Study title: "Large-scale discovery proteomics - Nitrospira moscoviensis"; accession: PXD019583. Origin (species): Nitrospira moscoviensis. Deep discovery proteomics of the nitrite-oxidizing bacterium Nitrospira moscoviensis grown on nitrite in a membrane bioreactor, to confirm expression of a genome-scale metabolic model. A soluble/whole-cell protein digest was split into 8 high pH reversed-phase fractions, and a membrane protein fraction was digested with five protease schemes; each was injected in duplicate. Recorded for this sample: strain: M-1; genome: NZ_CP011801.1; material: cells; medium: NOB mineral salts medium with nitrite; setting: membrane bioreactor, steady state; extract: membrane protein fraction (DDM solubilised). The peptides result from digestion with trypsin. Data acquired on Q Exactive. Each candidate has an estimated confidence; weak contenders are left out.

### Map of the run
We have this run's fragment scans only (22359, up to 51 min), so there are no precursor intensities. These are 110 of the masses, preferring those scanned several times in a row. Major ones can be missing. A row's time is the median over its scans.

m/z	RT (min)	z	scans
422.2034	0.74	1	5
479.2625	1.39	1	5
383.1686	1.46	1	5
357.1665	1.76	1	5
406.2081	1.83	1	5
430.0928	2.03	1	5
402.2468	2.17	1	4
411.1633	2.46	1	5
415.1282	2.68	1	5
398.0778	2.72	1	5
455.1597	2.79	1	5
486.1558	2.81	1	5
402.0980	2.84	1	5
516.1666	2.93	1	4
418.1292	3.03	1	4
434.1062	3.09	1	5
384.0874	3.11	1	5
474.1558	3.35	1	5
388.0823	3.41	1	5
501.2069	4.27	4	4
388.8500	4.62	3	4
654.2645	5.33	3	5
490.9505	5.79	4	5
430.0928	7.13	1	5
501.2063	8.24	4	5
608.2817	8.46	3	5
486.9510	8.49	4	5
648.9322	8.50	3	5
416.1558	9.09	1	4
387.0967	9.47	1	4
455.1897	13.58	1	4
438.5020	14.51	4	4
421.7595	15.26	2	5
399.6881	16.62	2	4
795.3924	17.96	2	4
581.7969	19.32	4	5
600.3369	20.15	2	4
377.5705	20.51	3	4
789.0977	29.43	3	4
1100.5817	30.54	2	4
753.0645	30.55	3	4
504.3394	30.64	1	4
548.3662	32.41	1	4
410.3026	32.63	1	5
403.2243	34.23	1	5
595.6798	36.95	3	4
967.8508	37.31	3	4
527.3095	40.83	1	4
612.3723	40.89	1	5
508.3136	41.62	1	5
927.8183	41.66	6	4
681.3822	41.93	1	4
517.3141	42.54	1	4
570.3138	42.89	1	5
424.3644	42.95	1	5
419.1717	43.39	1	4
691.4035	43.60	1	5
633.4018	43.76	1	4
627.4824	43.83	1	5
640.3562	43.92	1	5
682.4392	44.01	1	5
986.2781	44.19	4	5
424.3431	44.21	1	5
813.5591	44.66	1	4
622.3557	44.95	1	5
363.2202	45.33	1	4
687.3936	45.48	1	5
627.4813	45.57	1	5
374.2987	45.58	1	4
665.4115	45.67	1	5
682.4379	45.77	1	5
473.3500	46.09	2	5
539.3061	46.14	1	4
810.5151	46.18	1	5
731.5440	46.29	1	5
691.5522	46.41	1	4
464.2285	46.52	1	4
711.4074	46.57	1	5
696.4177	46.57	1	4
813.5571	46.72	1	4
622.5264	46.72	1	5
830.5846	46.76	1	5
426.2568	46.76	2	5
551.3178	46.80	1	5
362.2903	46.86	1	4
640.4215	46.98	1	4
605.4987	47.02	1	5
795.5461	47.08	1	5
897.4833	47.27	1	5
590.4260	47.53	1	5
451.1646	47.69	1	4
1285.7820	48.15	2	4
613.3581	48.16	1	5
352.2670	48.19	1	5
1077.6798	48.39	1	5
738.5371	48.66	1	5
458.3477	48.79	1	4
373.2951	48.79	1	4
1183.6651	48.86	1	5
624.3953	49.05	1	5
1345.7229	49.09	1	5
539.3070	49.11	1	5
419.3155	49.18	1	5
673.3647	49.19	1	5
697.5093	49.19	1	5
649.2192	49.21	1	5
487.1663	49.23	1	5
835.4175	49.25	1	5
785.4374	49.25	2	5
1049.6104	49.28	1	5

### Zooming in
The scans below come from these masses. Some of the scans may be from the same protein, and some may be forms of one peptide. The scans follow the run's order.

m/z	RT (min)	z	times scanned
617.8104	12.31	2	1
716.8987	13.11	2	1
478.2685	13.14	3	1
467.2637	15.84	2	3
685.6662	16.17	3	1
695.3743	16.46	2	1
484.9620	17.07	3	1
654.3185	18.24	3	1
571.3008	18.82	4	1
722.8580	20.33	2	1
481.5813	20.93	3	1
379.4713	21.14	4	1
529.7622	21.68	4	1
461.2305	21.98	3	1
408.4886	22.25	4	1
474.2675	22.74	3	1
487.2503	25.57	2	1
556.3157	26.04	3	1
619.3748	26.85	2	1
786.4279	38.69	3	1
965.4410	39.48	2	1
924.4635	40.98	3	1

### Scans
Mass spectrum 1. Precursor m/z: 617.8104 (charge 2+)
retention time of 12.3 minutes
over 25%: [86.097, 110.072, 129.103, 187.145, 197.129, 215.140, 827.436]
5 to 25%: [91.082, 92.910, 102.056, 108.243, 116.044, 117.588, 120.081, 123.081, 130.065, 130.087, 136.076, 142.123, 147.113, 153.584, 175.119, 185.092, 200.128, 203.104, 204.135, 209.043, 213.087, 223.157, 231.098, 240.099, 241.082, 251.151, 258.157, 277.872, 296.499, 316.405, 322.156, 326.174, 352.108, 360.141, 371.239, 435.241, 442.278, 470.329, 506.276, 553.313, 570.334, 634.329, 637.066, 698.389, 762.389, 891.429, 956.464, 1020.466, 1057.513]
Assigned peaks:
| m/z | ion |
|---|---|
| 175.119 | y1 +R |
| 322.156 | y2 +M[+15.9949] |
| 435.241 | y3 +I |
| 506.276 | y4 +A |
| 634.329 | y5 +Q |
| 762.389 | y6 +Q |
| 891.429 | y7 +E |
| 1020.466 | y8 +E |
| 215.140 | b2 +LT |
| 258.157 | y2-CH4SO |
| 371.239 | y3-CH4SO |
| 442.278 | y4-CH4SO |
| 570.334 | y5-CH4SO |
| 827.436 | y7-CH4SO |
| 197.129 | b2-H2O |
| 326.174 | b3-H2O |
| 187.145 | a2 |
| 360.141 | int TEE |
| 86.097 | immonium L/I |
| 102.056 | immonium E |
First choice: LTEEQQAIM[+15.9949]R
How sure: very strong, 99%
Competing matches: none close
Protein: Putative General secretion pathway protein D (NITMOv2_3369, A0A0K2GFN2)

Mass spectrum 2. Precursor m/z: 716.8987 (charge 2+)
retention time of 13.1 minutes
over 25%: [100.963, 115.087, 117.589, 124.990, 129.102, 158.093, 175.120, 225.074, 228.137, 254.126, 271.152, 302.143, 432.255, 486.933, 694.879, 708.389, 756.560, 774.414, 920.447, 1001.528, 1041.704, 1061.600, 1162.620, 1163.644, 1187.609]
Assigned peaks:
| m/z | ion |
|---|---|
| 175.120 | y1 +R |
| 432.255 | y4 +LSG |
| 1061.600 | y10 |
| 1162.620 | y11 +T |
| 271.152 | b2 +NR |
| 774.414 | b7 |
| 1001.528 | b9 +VQ |
| 158.093 | y1-NH3 |
| 302.143 | y3-NH3 |
| 254.126 | b2-NH3 |
| 708.389 | p-NH3^2+ |
First choice: NRTTTTVVQLSGR
How sure: strong, 90%
Competing matches: none close
Protein: Putative VacJ-like lipoprotein (NITMOv2_4549, A0A0K2GJ00)

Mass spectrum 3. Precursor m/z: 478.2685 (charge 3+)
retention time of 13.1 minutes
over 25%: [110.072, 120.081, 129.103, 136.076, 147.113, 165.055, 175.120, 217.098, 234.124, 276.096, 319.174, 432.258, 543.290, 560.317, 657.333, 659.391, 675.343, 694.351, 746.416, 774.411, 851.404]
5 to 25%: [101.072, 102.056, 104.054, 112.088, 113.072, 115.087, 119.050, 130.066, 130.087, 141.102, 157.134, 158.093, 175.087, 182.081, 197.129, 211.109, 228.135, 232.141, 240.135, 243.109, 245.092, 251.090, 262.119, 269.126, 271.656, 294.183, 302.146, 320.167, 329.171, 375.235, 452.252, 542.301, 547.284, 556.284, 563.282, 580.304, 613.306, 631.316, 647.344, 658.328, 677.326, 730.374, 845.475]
Same neutral mass as scan 2, in a different charge state and at about the same time. Shared peaks include that scan's b7, y1 and y4.
Assigned peaks:
| m/z | ion |
|---|---|
| 175.120 | y1 +R |
| 232.141 | y2 +G |
| 319.174 | y3 +S |
| 432.258 | y4 +L |
| 560.317 | y5 +Q |
| 659.391 | y6 +V |
| 675.343 | b6 |
| 774.411 | b7 +V |
| 158.093 | y1-NH3 |
| 302.146 | y3-NH3 |
| 542.301 | y5-H2O |
| 543.290 | y5-NH3 |
| 271.656 | y5-H2O^2+ |
| 556.284 | b5-H2O |
| 657.333 | b6-H2O |
| 329.171 | b6-H2O^2+ |
| 746.416 | a7 |
| 101.072 | immonium Q |
| 112.088 | immonium R-NH3 |
First choice: NRTTTTVVQLSGR
How sure: very strong, 99%
Competing matches: none close
Protein: Putative VacJ-like lipoprotein (NITMOv2_4549, A0A0K2GJ00)

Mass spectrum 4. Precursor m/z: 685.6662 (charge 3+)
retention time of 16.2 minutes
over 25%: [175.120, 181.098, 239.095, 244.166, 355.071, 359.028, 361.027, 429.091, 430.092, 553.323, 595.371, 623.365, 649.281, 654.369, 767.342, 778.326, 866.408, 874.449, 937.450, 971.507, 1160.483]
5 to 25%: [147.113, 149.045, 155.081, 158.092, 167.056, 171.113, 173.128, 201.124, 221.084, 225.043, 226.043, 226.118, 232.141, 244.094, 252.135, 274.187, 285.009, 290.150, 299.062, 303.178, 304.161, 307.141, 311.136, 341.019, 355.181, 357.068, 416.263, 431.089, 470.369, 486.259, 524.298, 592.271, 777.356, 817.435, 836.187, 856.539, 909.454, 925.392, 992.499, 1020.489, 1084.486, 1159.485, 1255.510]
Assigned peaks:
| m/z | ion |
|---|---|
| 175.120 | y1 +R |
| 303.178 | y2 +Q |
| 416.263 | y3 +L |
| 553.323 | y4 +H |
| 654.369 | y5 +T |
| 817.435 | y6 +Y |
| 874.449 | y7 +G |
| 971.507 | y8 +P |
| 486.259 | y8^2+ |
| 311.136 | b3 +[-17.0265]-QAQ |
| 767.342 | b7 |
| 866.408 | b8 +V |
| 937.450 | b9 +A |
| 1084.486 | b10 +M[+15.9949] |
| 158.092 | y1-NH3 |
| 1020.489 | b10-CH4SO |
| 155.081 | a2 |
| 909.454 | a9 |
First choice: [-17.0265]-QAQANRDVAM[+15.9949]PGYTHLQR
How sure: very strong, 99%
Competing matches: none close
Protein: Argininosuccinate lyase (argH, A0A0K2G7A4)
Apparently also in the isolation window: LSDQFESEEER [z=2] - b2 201.124, y2 304.161, y5 649.281, y6 778.326, y7 925.392, y10 1255.510

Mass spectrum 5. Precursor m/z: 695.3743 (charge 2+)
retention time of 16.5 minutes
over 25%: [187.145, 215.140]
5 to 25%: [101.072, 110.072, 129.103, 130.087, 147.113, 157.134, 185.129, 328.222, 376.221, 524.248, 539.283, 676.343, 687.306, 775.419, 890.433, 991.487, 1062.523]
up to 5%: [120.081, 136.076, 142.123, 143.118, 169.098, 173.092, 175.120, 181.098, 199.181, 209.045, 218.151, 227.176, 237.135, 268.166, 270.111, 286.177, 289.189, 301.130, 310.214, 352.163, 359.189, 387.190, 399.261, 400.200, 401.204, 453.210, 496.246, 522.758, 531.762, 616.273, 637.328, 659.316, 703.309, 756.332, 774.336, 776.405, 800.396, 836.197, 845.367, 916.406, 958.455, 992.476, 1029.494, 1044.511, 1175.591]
Assigned peaks:
| m/z | ion |
|---|---|
| 147.113 | y1 +K |
| 218.151 | y2 +A |
| 289.189 | y3 +A |
| 376.221 | y4 +S |
| 539.283 | y5 +Y |
| 676.343 | y6 +H |
| 775.419 | y7 +V |
| 890.433 | y8 +D |
| 991.487 | y9 +T |
| 496.246 | y9^2+ |
| 1062.523 | y10 +A |
| 531.762 | y10^2+ |
| 215.140 | b2 +TL |
| 328.222 | b3 +I |
| 399.261 | b4 +A |
| 129.103 | y1-H2O |
| 130.087 | y1-NH3 |
| 359.189 | y4-NH3 |
| 659.316 | y6-NH3 |
| 1044.511 | y10-H2O |
| 522.758 | y10-H2O^2+ |
| 310.214 | b3-H2O |
| 187.145 | a2 |
| 157.134 | int IA-CO |
| 173.092 | int AT |
| 185.129 | int IA |
| 199.181 | int LI-CO |
| 227.176 | int LI |
| 237.135 | int VH |
| 268.166 | int IAT-H2O |
| 286.177 | int IAT |
| 301.130 | int HY |
| 352.163 | int DVH |
| 387.190 | int ATDV |
| 400.200 | int VHY |
| 401.204 | int IATD |
| 453.210 | int TDVH |
| 110.072 | immonium H |
| 136.076 | immonium Y |
First choice: TLIATDVHYSAAK
How sure: very strong, 99%
Competing matches: none close
Protein: DUF5666 domain-containing protein (NITMOv2_0572, A0A0K2G7S6)

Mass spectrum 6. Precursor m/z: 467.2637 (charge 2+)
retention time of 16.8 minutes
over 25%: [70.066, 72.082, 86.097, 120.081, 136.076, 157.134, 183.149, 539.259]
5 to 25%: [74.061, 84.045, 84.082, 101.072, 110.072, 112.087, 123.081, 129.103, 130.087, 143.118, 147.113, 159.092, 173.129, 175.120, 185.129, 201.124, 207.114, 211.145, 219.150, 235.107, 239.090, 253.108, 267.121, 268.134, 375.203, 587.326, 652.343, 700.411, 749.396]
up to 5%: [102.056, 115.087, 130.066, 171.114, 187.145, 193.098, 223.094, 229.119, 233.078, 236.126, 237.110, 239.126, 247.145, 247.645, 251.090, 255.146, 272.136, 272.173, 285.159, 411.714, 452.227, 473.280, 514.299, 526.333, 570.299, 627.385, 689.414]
Assigned peaks:
| m/z | ion |
|---|---|
| 175.120 | y1 +R |
| 452.227 | y3 +YN |
| 539.259 | y4 +S |
| 652.343 | y5 +L |
| 749.396 | y6 +P |
| 375.203 | y6^2+ |
| 185.129 | b2 +AL |
| 272.136 | y2-NH3 |
| 157.134 | a2 |
| 173.129 | int LS-CO |
| 183.149 | int LP-CO |
| 201.124 | int LS |
| 211.145 | int LP |
| 70.066 | immonium P |
| 86.097 | immonium L/I |
| 112.087 | immonium R-NH3 |
| 136.076 | immonium Y |
First choice: ALPLSYNR
How sure: very strong, 98%
Competing matches: none close
Protein: Argininosuccinate lyase (argH, A0A0K2G7A4)

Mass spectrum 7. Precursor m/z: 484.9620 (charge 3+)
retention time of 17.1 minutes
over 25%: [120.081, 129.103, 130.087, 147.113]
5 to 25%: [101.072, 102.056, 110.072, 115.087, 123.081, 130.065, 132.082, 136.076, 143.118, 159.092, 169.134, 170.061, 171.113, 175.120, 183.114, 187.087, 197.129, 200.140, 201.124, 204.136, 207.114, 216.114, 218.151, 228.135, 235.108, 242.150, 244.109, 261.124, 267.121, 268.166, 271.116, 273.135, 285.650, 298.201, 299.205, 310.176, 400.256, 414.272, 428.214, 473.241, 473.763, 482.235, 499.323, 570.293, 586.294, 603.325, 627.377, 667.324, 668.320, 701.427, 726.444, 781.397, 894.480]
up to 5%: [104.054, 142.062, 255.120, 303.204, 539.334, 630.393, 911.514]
Assigned peaks:
| m/z | ion |
|---|---|
| 147.113 | y1 +K |
| 218.151 | y2 +A |
| 414.272 | y4 +PV |
| 228.135 | b2 +QV |
| 911.514 | b7 |
| 129.103 | y1-H2O |
| 130.087 | y1-NH3 |
| 201.124 | y2-NH3 |
| 482.235 | b4-NH3 |
| 668.320 | b5-NH3 |
| 781.397 | b6-NH3 |
| 894.480 | b7-NH3 |
| 101.072 | a1 |
| 200.140 | a2 |
| 268.166 | int PVA |
| 159.092 | immonium W |
First choice: QVDRWILKPVAK
How sure: strong, 90%
Competing matches: none close
Protein: Putative VacJ-like lipoprotein (NITMOv2_4549, A0A0K2GJ00)
Apparently also in the isolation window: AGIVQVPVGK [z=2] - y2 204.136, b3 242.150, y3 303.204, y4 400.256, y5 499.323

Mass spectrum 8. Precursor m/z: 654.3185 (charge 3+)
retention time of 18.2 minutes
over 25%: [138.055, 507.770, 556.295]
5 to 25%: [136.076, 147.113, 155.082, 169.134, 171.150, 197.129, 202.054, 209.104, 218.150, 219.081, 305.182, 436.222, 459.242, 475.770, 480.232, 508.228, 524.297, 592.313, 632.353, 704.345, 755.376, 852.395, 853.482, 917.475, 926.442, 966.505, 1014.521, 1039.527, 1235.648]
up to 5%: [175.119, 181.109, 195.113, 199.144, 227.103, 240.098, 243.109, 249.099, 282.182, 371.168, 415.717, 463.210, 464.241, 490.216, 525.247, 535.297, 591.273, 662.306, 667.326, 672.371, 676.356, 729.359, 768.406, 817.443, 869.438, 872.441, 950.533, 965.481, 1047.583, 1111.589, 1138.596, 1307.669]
Assigned peaks:
| m/z | ion |
|---|---|
| 147.113 | y1 +K |
| 218.150 | y2 +A |
| 305.182 | y3 +S |
| 436.222 | y4 +M |
| 535.297 | y5 +V |
| 592.313 | y6 +G |
| 755.376 | y7 +Y |
| 926.442 | y9 +GN |
| 1039.527 | y10 +L |
| 1138.596 | y11 +V |
| 1235.648 | y12 +P |
| 219.081 | b2 +AM[+15.9949] |
| 852.395 | y8-NH3 |
| 155.082 | b2-CH4SO |
| 662.306 | b7-CH4SO |
| 243.109 | int GGQ |
| 371.168 | int GGQQ |
| 136.076 | immonium Y |
First choice: AM[+15.9949]GGQQHPVLGNYGVMSAK
How sure: very strong, 99%
Competing matches: none close
Protein: Cytochrome ubiquinol oxidase subunit I (NITMOv2_3643, A0A0K2GGF2)

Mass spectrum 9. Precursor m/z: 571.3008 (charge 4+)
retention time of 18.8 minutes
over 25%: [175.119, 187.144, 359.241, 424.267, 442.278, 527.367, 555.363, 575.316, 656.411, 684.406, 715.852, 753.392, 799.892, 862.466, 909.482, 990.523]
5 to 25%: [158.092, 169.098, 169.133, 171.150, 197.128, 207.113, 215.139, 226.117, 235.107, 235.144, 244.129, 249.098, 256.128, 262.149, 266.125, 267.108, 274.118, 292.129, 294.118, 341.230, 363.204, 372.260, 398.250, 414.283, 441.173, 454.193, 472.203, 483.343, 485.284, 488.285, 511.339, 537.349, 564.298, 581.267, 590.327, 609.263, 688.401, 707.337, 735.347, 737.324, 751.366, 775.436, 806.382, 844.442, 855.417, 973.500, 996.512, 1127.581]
Assigned peaks:
| m/z | ion |
|---|---|
| 175.119 | y1 +R |
| 359.241 | y3 +AI |
| 488.285 | y4 +E |
| 575.316 | y5 +S |
| 688.401 | y6 +L |
| 775.436 | y7 +S |
| 862.466 | y8 +S |
| 990.523 | y9 +Q |
| 1127.581 | y10 +H |
| 564.298 | y10^2+ |
| 715.852 | y13^2+ +SSE |
| 751.366 | y14^2+ +A |
| 799.892 | y15^2+ +P |
| 341.230 | b3 +RAL |
| 442.278 | b4 +T |
| 555.363 | b5 +I |
| 684.406 | b6 +E |
| 158.092 | y1-NH3 |
| 973.500 | y9-NH3 |
| 707.337 | y13-NH3^2+ |
| 855.417 | y16-H2O^2+ |
| 424.267 | b4-H2O |
| 537.349 | b5-H2O |
| 414.283 | a4 |
| 527.367 | a5 |
| 656.411 | a6 |
| 169.098 | int PA |
| 187.144 | int LT-CO |
| 197.128 | int LT-H2O |
| 215.139 | int LT |
| 249.098 | int EH-H2O |
| 256.128 | int PAS |
| 266.125 | int HQ |
| 267.108 | int EH |
| 441.173 | int SSEH |
| 472.203 | int PASSE |
| 609.263 | int PASSEH |
First choice: RALTIEPASSEHQSSLSEAIR
How sure: very strong, 99%
Competing matches: none close
Protein: Putative General secretion pathway protein D (NITMOv2_3369, A0A0K2GFN2)

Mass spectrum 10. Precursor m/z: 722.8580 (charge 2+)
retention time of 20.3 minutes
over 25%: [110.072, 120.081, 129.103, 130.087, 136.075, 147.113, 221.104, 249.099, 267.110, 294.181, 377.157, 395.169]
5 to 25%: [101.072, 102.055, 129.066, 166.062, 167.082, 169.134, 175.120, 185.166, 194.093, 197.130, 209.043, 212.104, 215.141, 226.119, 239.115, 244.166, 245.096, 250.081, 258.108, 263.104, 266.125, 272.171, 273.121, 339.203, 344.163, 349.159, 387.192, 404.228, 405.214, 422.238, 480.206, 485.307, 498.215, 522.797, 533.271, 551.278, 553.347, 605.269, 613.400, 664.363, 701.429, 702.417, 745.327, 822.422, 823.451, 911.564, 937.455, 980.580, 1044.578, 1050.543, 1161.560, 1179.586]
Assigned peaks:
| m/z | ion |
|---|---|
| 147.113 | y1 +K |
| 294.181 | y2 +F |
| 422.238 | y3 +Q |
| 551.278 | y4 +E |
| 664.363 | y5 +I |
| 822.422 | y7 +SA |
| 937.455 | y8 +D |
| 1050.543 | y9 +I |
| 267.110 | b2 +EH |
| 395.169 | b3 +Q |
| 129.103 | y1-H2O |
| 130.087 | y1-NH3 |
| 404.228 | y3-H2O |
| 405.214 | y3-NH3 |
| 533.271 | y4-H2O |
| 1161.560 | y10-NH3 |
| 249.099 | b2-H2O |
| 377.157 | b3-H2O |
| 605.269 | b5-H2O |
| 102.055 | a1 |
| 239.115 | a2 |
| 258.108 | int EQ |
| 266.125 | int HQ |
| 101.072 | immonium Q |
| 110.072 | immonium H |
| 120.081 | immonium F |
First choice: EHQIDSAIEQFK
How sure: very strong, 99%
Competing matches: none close
Protein: Putative General secretion pathway protein D (NITMOv2_3369, A0A0K2GFN2)

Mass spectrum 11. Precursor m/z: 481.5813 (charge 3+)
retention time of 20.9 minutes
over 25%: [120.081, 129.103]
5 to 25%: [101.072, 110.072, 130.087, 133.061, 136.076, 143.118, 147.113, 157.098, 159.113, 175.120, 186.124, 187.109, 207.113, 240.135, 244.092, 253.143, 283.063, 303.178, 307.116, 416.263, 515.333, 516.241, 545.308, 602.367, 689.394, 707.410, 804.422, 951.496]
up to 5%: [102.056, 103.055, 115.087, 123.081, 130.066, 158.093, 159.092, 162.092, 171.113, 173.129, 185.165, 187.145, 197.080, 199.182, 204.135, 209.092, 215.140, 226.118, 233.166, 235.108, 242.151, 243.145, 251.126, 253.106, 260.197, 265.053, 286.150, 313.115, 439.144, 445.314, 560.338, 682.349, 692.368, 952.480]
Assigned peaks:
| m/z | ion |
|---|---|
| 175.120 | y1 +R |
| 303.178 | y2 +Q |
| 416.263 | y3 +L |
| 515.333 | y4 +V |
| 602.367 | y5 +S |
| 689.394 | y6 +S |
| 804.422 | y7 +D |
| 951.496 | y8 +F |
| 235.108 | b2 +FS |
| 158.093 | y1-NH3 |
| 286.150 | y2-NH3 |
| 207.113 | a2 |
| 101.072 | immonium Q |
| 102.056 | immonium E |
| 120.081 | immonium F |
First choice: FSEKFDSSVLQR
How sure: very strong, 99%
Competing matches: none close
Protein: Argininosuccinate lyase (argH, A0A0K2G7A4)
Apparently also in the isolation window: NKSADVGVDQSLFDGKLK [z=4] - y1 147.113, b2 243.145, y2 260.197, y4 445.314, b5 516.241, y5 560.338, y6 707.410

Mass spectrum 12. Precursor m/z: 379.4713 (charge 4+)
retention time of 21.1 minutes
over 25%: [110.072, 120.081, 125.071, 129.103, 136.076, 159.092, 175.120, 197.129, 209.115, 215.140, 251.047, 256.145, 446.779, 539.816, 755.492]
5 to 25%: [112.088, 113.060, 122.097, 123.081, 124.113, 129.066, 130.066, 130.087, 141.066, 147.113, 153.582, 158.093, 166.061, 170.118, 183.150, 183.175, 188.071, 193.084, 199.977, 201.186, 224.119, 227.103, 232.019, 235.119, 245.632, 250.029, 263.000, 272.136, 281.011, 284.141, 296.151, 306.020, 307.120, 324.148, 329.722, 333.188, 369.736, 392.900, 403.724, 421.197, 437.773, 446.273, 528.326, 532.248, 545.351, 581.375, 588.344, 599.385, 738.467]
Assigned peaks:
| m/z | ion |
|---|---|
| 175.120 | y1 +R |
| 545.351 | y4 +TIR |
| 329.722 | y5^2+ +L |
| 755.492 | y6 +P |
| 446.779 | y7^2+ +H |
| 539.816 | y8^2+ +W |
| 588.344 | y9^2+ +P |
| 158.093 | y1-NH3 |
| 528.326 | y4-NH3 |
| 738.467 | y6-NH3 |
| 369.736 | y6-NH3^2+ |
| 437.773 | y7-H2O^2+ |
| 215.140 | a2 |
| 421.197 | int PWH |
| 581.375 | int PLTIR |
| 110.072 | immonium H |
| 112.088 | immonium R-NH3 |
| 159.092 | immonium W |
First choice: ELPPWHPLTIRR
How sure: very strong, 99%
Competing matches: none close
Protein: TniQ domain-containing protein (NITMOv2_0117, A0A0K2G7H6)

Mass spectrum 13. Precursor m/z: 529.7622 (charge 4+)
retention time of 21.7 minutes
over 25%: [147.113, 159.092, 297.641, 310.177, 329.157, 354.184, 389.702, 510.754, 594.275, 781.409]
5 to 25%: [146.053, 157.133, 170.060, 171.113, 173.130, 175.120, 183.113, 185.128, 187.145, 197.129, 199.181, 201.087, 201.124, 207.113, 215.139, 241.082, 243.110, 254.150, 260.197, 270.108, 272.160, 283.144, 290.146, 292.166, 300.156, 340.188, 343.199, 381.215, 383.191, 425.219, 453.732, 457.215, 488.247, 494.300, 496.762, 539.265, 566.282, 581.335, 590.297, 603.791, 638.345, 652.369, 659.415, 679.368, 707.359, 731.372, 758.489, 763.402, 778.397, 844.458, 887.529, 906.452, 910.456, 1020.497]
Assigned peaks:
| m/z | ion |
|---|---|
| 147.113 | y1 +K |
| 310.177 | y2 +Y |
| 381.215 | y3 +A |
| 494.300 | y4 +L |
| 581.335 | y5 +S |
| 652.369 | y6 +A |
| 781.409 | y7 +E |
| 910.456 | y8 +E |
| 329.157 | b3 +RGD |
| 457.215 | b4 +Q |
| 594.275 | b5 +H |
| 297.641 | b5^2+ |
| 707.359 | b6 +L |
| 354.184 | b6^2+ |
| 778.397 | b7 +A |
| 389.702 | b7^2+ |
| 425.219 | b8^2+ +A |
| 906.452 | b9 +G |
| 453.732 | b9^2+ |
| 1020.497 | b10 +N |
| 510.754 | b10^2+ |
| 603.791 | b11^2+ +W |
| 292.166 | y2-H2O |
| 763.402 | y7-H2O |
| 566.282 | a5 |
| 679.368 | a6 |
| 157.133 | int LA-CO |
| 173.130 | int SL-CO |
| 183.113 | int SL-H2O |
| 185.128 | int LA |
| 201.087 | int EA |
| 201.124 | int SL |
| 243.110 | int AGN |
| 254.150 | int ASL-H2O |
| 272.160 | int ASL |
| 343.199 | int ASLA |
| 159.092 | immonium W |
First choice: RGDQHLAAGNWEEASLAYK
How sure: very strong, 99%
Competing matches: none close
Protein: Putative General secretion pathway protein D (NITMOv2_3369, A0A0K2GFN2)

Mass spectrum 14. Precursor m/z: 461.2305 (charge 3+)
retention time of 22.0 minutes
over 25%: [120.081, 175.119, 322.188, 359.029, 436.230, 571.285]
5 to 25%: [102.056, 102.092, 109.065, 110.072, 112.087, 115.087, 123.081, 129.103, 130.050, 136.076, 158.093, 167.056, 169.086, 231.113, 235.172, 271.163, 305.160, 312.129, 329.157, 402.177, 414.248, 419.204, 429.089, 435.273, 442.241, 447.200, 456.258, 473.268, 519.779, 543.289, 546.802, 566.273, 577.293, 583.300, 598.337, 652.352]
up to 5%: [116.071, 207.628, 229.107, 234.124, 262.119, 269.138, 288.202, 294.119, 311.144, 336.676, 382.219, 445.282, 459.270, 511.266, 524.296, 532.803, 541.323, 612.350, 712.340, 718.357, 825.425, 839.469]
Assigned peaks:
| m/z | ion |
|---|---|
| 175.119 | y1 +R |
| 322.188 | y2 +F |
| 435.273 | y3 +L |
| 598.337 | y4 +Y |
| 158.093 | y1-NH3 |
| 305.160 | y2-NH3 |
| 652.352 | y5-NH3 |
| 112.087 | immonium R-NH3 |
| 120.081 | immonium F |
| 136.076 | immonium Y |
First choice: IYM[+15.9949]AM[+15.9949]AAYLFR
How sure: very weak, 35%
Competing matches: none close
Protein: Cyclopropane-fatty-acyl-phospholipid synthase (NITMOv2_2667, A0A0K2GDP6), if the peptide is right

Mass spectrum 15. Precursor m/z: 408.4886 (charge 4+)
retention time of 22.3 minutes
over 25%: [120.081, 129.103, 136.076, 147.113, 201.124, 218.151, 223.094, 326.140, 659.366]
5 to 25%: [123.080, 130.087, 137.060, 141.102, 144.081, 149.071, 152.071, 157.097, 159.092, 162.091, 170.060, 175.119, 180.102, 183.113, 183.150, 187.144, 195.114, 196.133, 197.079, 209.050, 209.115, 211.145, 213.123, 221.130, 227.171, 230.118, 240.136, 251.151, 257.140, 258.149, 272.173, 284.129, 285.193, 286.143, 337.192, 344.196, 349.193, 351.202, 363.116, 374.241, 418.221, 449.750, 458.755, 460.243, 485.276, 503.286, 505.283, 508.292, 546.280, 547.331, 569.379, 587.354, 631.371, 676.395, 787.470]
Assigned peaks:
| m/z | ion |
|---|---|
| 147.113 | y1 +K |
| 218.151 | y2 +A |
| 374.241 | y4 +GV |
| 503.286 | y5 +E |
| 418.221 | b3 +FRN |
| 546.280 | b5 +AG |
| 659.366 | b6 +I |
| 458.755 | b8^2+ +KE |
| 508.292 | b9^2+ +V |
| 129.103 | y1-H2O |
| 130.087 | y1-NH3 |
| 201.124 | y2-NH3 |
| 485.276 | y5-H2O |
| 144.081 | b2-NH3^2+ |
| 449.750 | b8-H2O^2+ |
| 631.371 | a6 |
| 286.143 | int EGV |
| 120.081 | immonium F |
First choice: FRNAGIKEVLEGVAK
How sure: very strong, 99%
Competing matches: none close
Protein: Putative General secretion pathway protein D (NITMOv2_3369, A0A0K2GFN2)

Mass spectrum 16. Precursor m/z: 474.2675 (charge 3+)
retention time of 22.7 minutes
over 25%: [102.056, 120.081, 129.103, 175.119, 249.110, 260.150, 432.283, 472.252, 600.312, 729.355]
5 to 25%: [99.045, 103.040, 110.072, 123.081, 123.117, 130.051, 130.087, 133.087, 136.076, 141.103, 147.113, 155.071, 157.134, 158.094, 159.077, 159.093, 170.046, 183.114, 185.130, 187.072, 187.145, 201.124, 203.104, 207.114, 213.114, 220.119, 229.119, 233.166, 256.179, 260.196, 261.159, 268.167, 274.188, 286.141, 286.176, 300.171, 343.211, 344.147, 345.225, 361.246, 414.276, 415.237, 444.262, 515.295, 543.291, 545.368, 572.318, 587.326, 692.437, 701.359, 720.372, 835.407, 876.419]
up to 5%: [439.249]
Assigned peaks:
| m/z | ion |
|---|---|
| 147.113 | y1 +K |
| 260.196 | y2 +I |
| 361.246 | y3 +T |
| 432.283 | y4 +A |
| 545.368 | y5 +L |
| 692.437 | y6 +F |
| 256.179 | b2 +RV |
| 343.211 | b3 +S |
| 472.252 | b4 +E |
| 543.291 | b5 +A |
| 600.312 | b6 +G |
| 729.355 | b7 +E |
| 876.419 | b8 +F |
| 129.103 | y1-H2O |
| 130.087 | y1-NH3 |
| 414.276 | y4-H2O |
| 515.295 | a5 |
| 572.318 | a6 |
| 701.359 | a7 |
| 268.167 | int LAT-H2O |
| 286.176 | int LAT |
| 102.056 | immonium E |
| 120.081 | immonium F |
First choice: RVSEAGEFLATIK
How sure: very strong, 99%
Competing matches: none close
Protein: HEPN domain-containing protein (NITMOv2_0577, A0A0K2G7T1)

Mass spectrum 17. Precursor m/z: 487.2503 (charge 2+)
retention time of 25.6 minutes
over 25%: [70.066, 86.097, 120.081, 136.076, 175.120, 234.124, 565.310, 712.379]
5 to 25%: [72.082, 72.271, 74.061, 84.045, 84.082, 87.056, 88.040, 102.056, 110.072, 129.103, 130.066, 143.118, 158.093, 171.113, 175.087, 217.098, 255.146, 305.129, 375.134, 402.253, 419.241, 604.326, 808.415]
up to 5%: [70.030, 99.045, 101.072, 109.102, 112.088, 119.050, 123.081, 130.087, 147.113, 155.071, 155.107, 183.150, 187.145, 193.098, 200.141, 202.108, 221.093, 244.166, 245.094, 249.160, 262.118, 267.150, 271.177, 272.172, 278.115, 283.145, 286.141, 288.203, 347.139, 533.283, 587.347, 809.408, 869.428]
Assigned peaks:
| m/z | ion |
|---|---|
| 175.120 | y1 +R |
| 288.203 | y2 +L |
| 565.310 | y4 +YN |
| 712.379 | y5 +F |
| 262.118 | b2 +NF |
| 158.093 | y1-NH3 |
| 271.177 | y2-NH3 |
| 245.094 | b2-NH3 |
| 87.056 | a1 |
| 234.124 | a2 |
| 278.115 | int YN |
| 86.097 | immonium L/I |
| 112.088 | immonium R-NH3 |
| 120.081 | immonium F |
| 136.076 | immonium Y |
First choice: NFFYNLR
How sure: very strong, 98%
Competing matches: none close
Protein: Putative VacJ-like lipoprotein (NITMOv2_4549, A0A0K2GJ00)

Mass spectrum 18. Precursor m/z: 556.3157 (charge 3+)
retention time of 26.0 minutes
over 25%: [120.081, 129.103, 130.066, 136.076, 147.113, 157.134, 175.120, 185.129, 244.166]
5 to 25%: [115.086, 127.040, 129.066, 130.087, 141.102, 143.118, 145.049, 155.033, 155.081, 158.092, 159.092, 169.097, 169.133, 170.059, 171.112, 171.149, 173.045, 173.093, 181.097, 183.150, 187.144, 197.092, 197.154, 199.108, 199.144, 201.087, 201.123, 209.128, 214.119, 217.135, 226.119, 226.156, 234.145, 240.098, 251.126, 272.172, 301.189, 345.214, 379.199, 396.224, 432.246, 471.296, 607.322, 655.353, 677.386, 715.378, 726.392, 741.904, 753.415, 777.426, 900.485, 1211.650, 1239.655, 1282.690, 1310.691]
Assigned peaks:
| m/z | ion |
|---|---|
| 147.113 | y1 +K |
| 244.166 | y2 +P |
| 345.214 | y3 +T |
| 432.246 | y4 +S |
| 715.378 | y6 +PW |
| 677.386 | y11^2+ |
| 741.904 | y12^2+ +E |
| 777.426 | y13^2+ +A |
| 185.129 | b2 +LA |
| 129.103 | y1-H2O |
| 130.087 | y1-NH3 |
| 226.156 | y2-H2O |
| 157.134 | a2 |
| 159.092 | immonium W |
First choice: LAEQQLRLPWSTPK
How sure: very strong, 99%
Competing matches: none close
Protein: TniQ domain-containing protein (NITMOv2_0117, A0A0K2G7H6)

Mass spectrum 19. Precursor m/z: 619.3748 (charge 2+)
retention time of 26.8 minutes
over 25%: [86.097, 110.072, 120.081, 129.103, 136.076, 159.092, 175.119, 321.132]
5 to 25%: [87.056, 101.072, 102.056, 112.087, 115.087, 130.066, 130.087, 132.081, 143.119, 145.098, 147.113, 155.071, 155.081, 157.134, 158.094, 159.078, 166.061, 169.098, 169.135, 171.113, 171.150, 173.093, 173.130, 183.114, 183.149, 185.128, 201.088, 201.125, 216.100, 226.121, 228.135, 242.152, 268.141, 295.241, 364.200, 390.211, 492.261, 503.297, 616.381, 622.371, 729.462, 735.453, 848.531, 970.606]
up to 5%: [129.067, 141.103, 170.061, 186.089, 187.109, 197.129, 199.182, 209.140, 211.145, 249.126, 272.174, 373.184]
Assigned peaks:
| m/z | ion |
|---|---|
| 175.119 | y1 +R |
| 390.211 | y3 +SQ |
| 503.297 | y4 +L |
| 616.381 | y5 +L |
| 729.462 | y6 +L |
| 970.606 | y8 +LQ |
| 268.141 | b2 +[-17.0265]-QR |
| 622.371 | b5 +LQL |
| 735.453 | b6 +L |
| 848.531 | b7 +L |
| 158.094 | y1-NH3 |
| 373.184 | y3-NH3 |
| 364.200 | b3-NH3 |
| 492.261 | b4-NH3 |
| 86.097 | immonium L/I |
| 101.072 | immonium Q |
| 112.087 | immonium R-NH3 |
First choice: [-17.0265]-QRLQLLLSQR
How sure: very strong, 99%
Competing matches: none close
Protein: Phage-related protein (NITMOv2_2030, A0A0K2GCY5)

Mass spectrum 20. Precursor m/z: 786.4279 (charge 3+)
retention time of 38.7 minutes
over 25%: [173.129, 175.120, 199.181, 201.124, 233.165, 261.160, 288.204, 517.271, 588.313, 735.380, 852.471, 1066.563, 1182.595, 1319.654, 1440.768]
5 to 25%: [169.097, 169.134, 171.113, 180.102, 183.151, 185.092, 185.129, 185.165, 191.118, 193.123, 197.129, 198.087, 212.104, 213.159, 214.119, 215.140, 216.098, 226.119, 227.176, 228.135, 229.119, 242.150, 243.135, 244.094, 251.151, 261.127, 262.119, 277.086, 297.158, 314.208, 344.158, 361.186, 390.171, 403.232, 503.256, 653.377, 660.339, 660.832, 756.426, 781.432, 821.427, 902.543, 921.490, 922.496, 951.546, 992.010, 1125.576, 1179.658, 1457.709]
Assigned peaks:
| m/z | ion |
|---|---|
| 175.120 | y1 +R |
| 288.204 | y2 +L |
| 403.232 | y3 +D |
| 653.377 | y5 +HL |
| 781.432 | y6 +Q |
| 852.471 | y7 +A |
| 951.546 | y8 +V |
| 1066.563 | y9 +D |
| 1179.658 | y10 +I |
| 1440.768 | y13 +GGF |
| 261.160 | b2 +FL |
| 921.490 | b18^2+ |
| 233.165 | a2 |
| 228.135 | int GIG |
| 242.150 | int AGI |
| 262.119 | int GGF |
First choice: FLVNTTAGIGGFIDVAQHLDLR
How sure: very strong, 99%
Competing matches: none close
Protein: Putative VacJ-like lipoprotein (NITMOv2_4549, A0A0K2GJ00)

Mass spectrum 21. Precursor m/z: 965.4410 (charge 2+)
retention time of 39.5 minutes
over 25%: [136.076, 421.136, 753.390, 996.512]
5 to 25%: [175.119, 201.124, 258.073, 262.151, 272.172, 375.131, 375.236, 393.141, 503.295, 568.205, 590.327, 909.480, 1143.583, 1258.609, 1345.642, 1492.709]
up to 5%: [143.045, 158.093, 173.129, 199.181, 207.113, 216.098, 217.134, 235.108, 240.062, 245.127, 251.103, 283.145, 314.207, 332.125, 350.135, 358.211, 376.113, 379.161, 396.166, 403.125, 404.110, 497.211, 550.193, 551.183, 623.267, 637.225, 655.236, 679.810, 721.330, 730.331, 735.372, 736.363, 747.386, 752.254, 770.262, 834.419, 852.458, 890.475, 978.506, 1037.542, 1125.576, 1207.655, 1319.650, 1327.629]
Assigned peaks: none made
First choice: none found

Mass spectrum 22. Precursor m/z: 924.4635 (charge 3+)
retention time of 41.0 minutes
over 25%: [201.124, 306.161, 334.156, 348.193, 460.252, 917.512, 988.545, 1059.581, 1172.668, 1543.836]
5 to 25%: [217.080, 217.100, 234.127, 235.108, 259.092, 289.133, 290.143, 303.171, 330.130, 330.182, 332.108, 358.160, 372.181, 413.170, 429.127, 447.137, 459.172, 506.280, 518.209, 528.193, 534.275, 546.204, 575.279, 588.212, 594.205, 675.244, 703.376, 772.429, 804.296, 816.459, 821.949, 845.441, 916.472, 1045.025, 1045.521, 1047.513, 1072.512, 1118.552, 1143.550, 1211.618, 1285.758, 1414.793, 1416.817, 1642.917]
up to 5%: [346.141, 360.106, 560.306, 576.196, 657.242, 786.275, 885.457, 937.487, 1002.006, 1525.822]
Assigned peaks: none made
First choice: none found

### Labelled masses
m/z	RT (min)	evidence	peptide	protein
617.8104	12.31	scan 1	LTEEQQAIM[+15.9949]R	Putative General secretion pathway protein D (A0A0K2GFN2)
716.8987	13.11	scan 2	NRTTTTVVQLSGR	Putative VacJ-like lipoprotein (A0A0K2GJ00)
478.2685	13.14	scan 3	NRTTTTVVQLSGR	Putative VacJ-like lipoprotein (A0A0K2GJ00)
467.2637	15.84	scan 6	ALPLSYNR	argH
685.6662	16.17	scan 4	[-17.0265]-QAQANRDVAM[+15.9949]PGYTHLQR	argH
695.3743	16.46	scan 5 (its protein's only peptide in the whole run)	TLIATDVHYSAAK	DUF5666 domain-containing protein (A0A0K2G7S6) (rests on one peptide)
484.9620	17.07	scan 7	QVDRWILKPVAK	Putative VacJ-like lipoprotein (A0A0K2GJ00)
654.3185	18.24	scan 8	AM[+15.9949]GGQQHPVLGNYGVMSAK	Cytochrome ubiquinol oxidase subunit I (A0A0K2GGF2)
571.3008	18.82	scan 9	RALTIEPASSEHQSSLSEAIR	Putative General secretion pathway protein D (A0A0K2GFN2)
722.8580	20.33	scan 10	EHQIDSAIEQFK	Putative General secretion pathway protein D (A0A0K2GFN2)
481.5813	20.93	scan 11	FSEKFDSSVLQR	argH
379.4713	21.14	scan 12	ELPPWHPLTIRR	TniQ domain-containing protein (A0A0K2G7H6)
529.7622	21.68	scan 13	RGDQHLAAGNWEEASLAYK	Putative General secretion pathway protein D (A0A0K2GFN2)
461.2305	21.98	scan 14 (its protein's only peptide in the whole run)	IYM[+15.9949]AM[+15.9949]AAYLFR (only a guess)	Cyclopropane-fatty-acyl-phospholipid synthase (A0A0K2GDP6), if the peptide is right (rests on one peptide)
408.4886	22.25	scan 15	FRNAGIKEVLEGVAK	Putative General secretion pathway protein D (A0A0K2GFN2)
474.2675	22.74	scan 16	RVSEAGEFLATIK	HEPN domain-containing protein (A0A0K2G7T1)
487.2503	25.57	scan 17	NFFYNLR	Putative VacJ-like lipoprotein (A0A0K2GJ00)
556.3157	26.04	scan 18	LAEQQLRLPWSTPK	TniQ domain-containing protein (A0A0K2G7H6)
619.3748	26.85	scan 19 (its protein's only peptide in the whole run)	[-17.0265]-QRLQLLLSQR	Phage-related protein (A0A0K2GCY5) (rests on one peptide)
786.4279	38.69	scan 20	FLVNTTAGIGGFIDVAQHLDLR	Putative VacJ-like lipoprotein (A0A0K2GJ00)
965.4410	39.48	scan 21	not assigned	-
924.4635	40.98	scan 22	not assigned	-

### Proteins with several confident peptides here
- Scans 1, 9, 10, 13 and 15: 5 peptides of Putative General secretion pathway protein D (NITMOv2_3369, A0A0K2GFN2). These scans cover residues 38-56, 93-125, 172-181 and 193-207 of its 770 residues.
- Scans 2, 3, 7, 17 and 20: 4 peptides of Putative VacJ-like lipoprotein (NITMOv2_4549, A0A0K2GJ00). These scans cover residues 99-110, 126-132, 156-177 and 244-256 of its 299 residues.
- Scans 4, 6 and 11: 3 peptides of Argininosuccinate lyase (argH, A0A0K2G7A4). These scans cover residues 154-171, 324-331 and 425-436 of its 469 residues.
- Scans 12 and 18: 2 peptides of TniQ domain-containing protein (NITMOv2_0117, A0A0K2G7H6). These scans cover residues 63-74 and 237-250 of its 378 residues.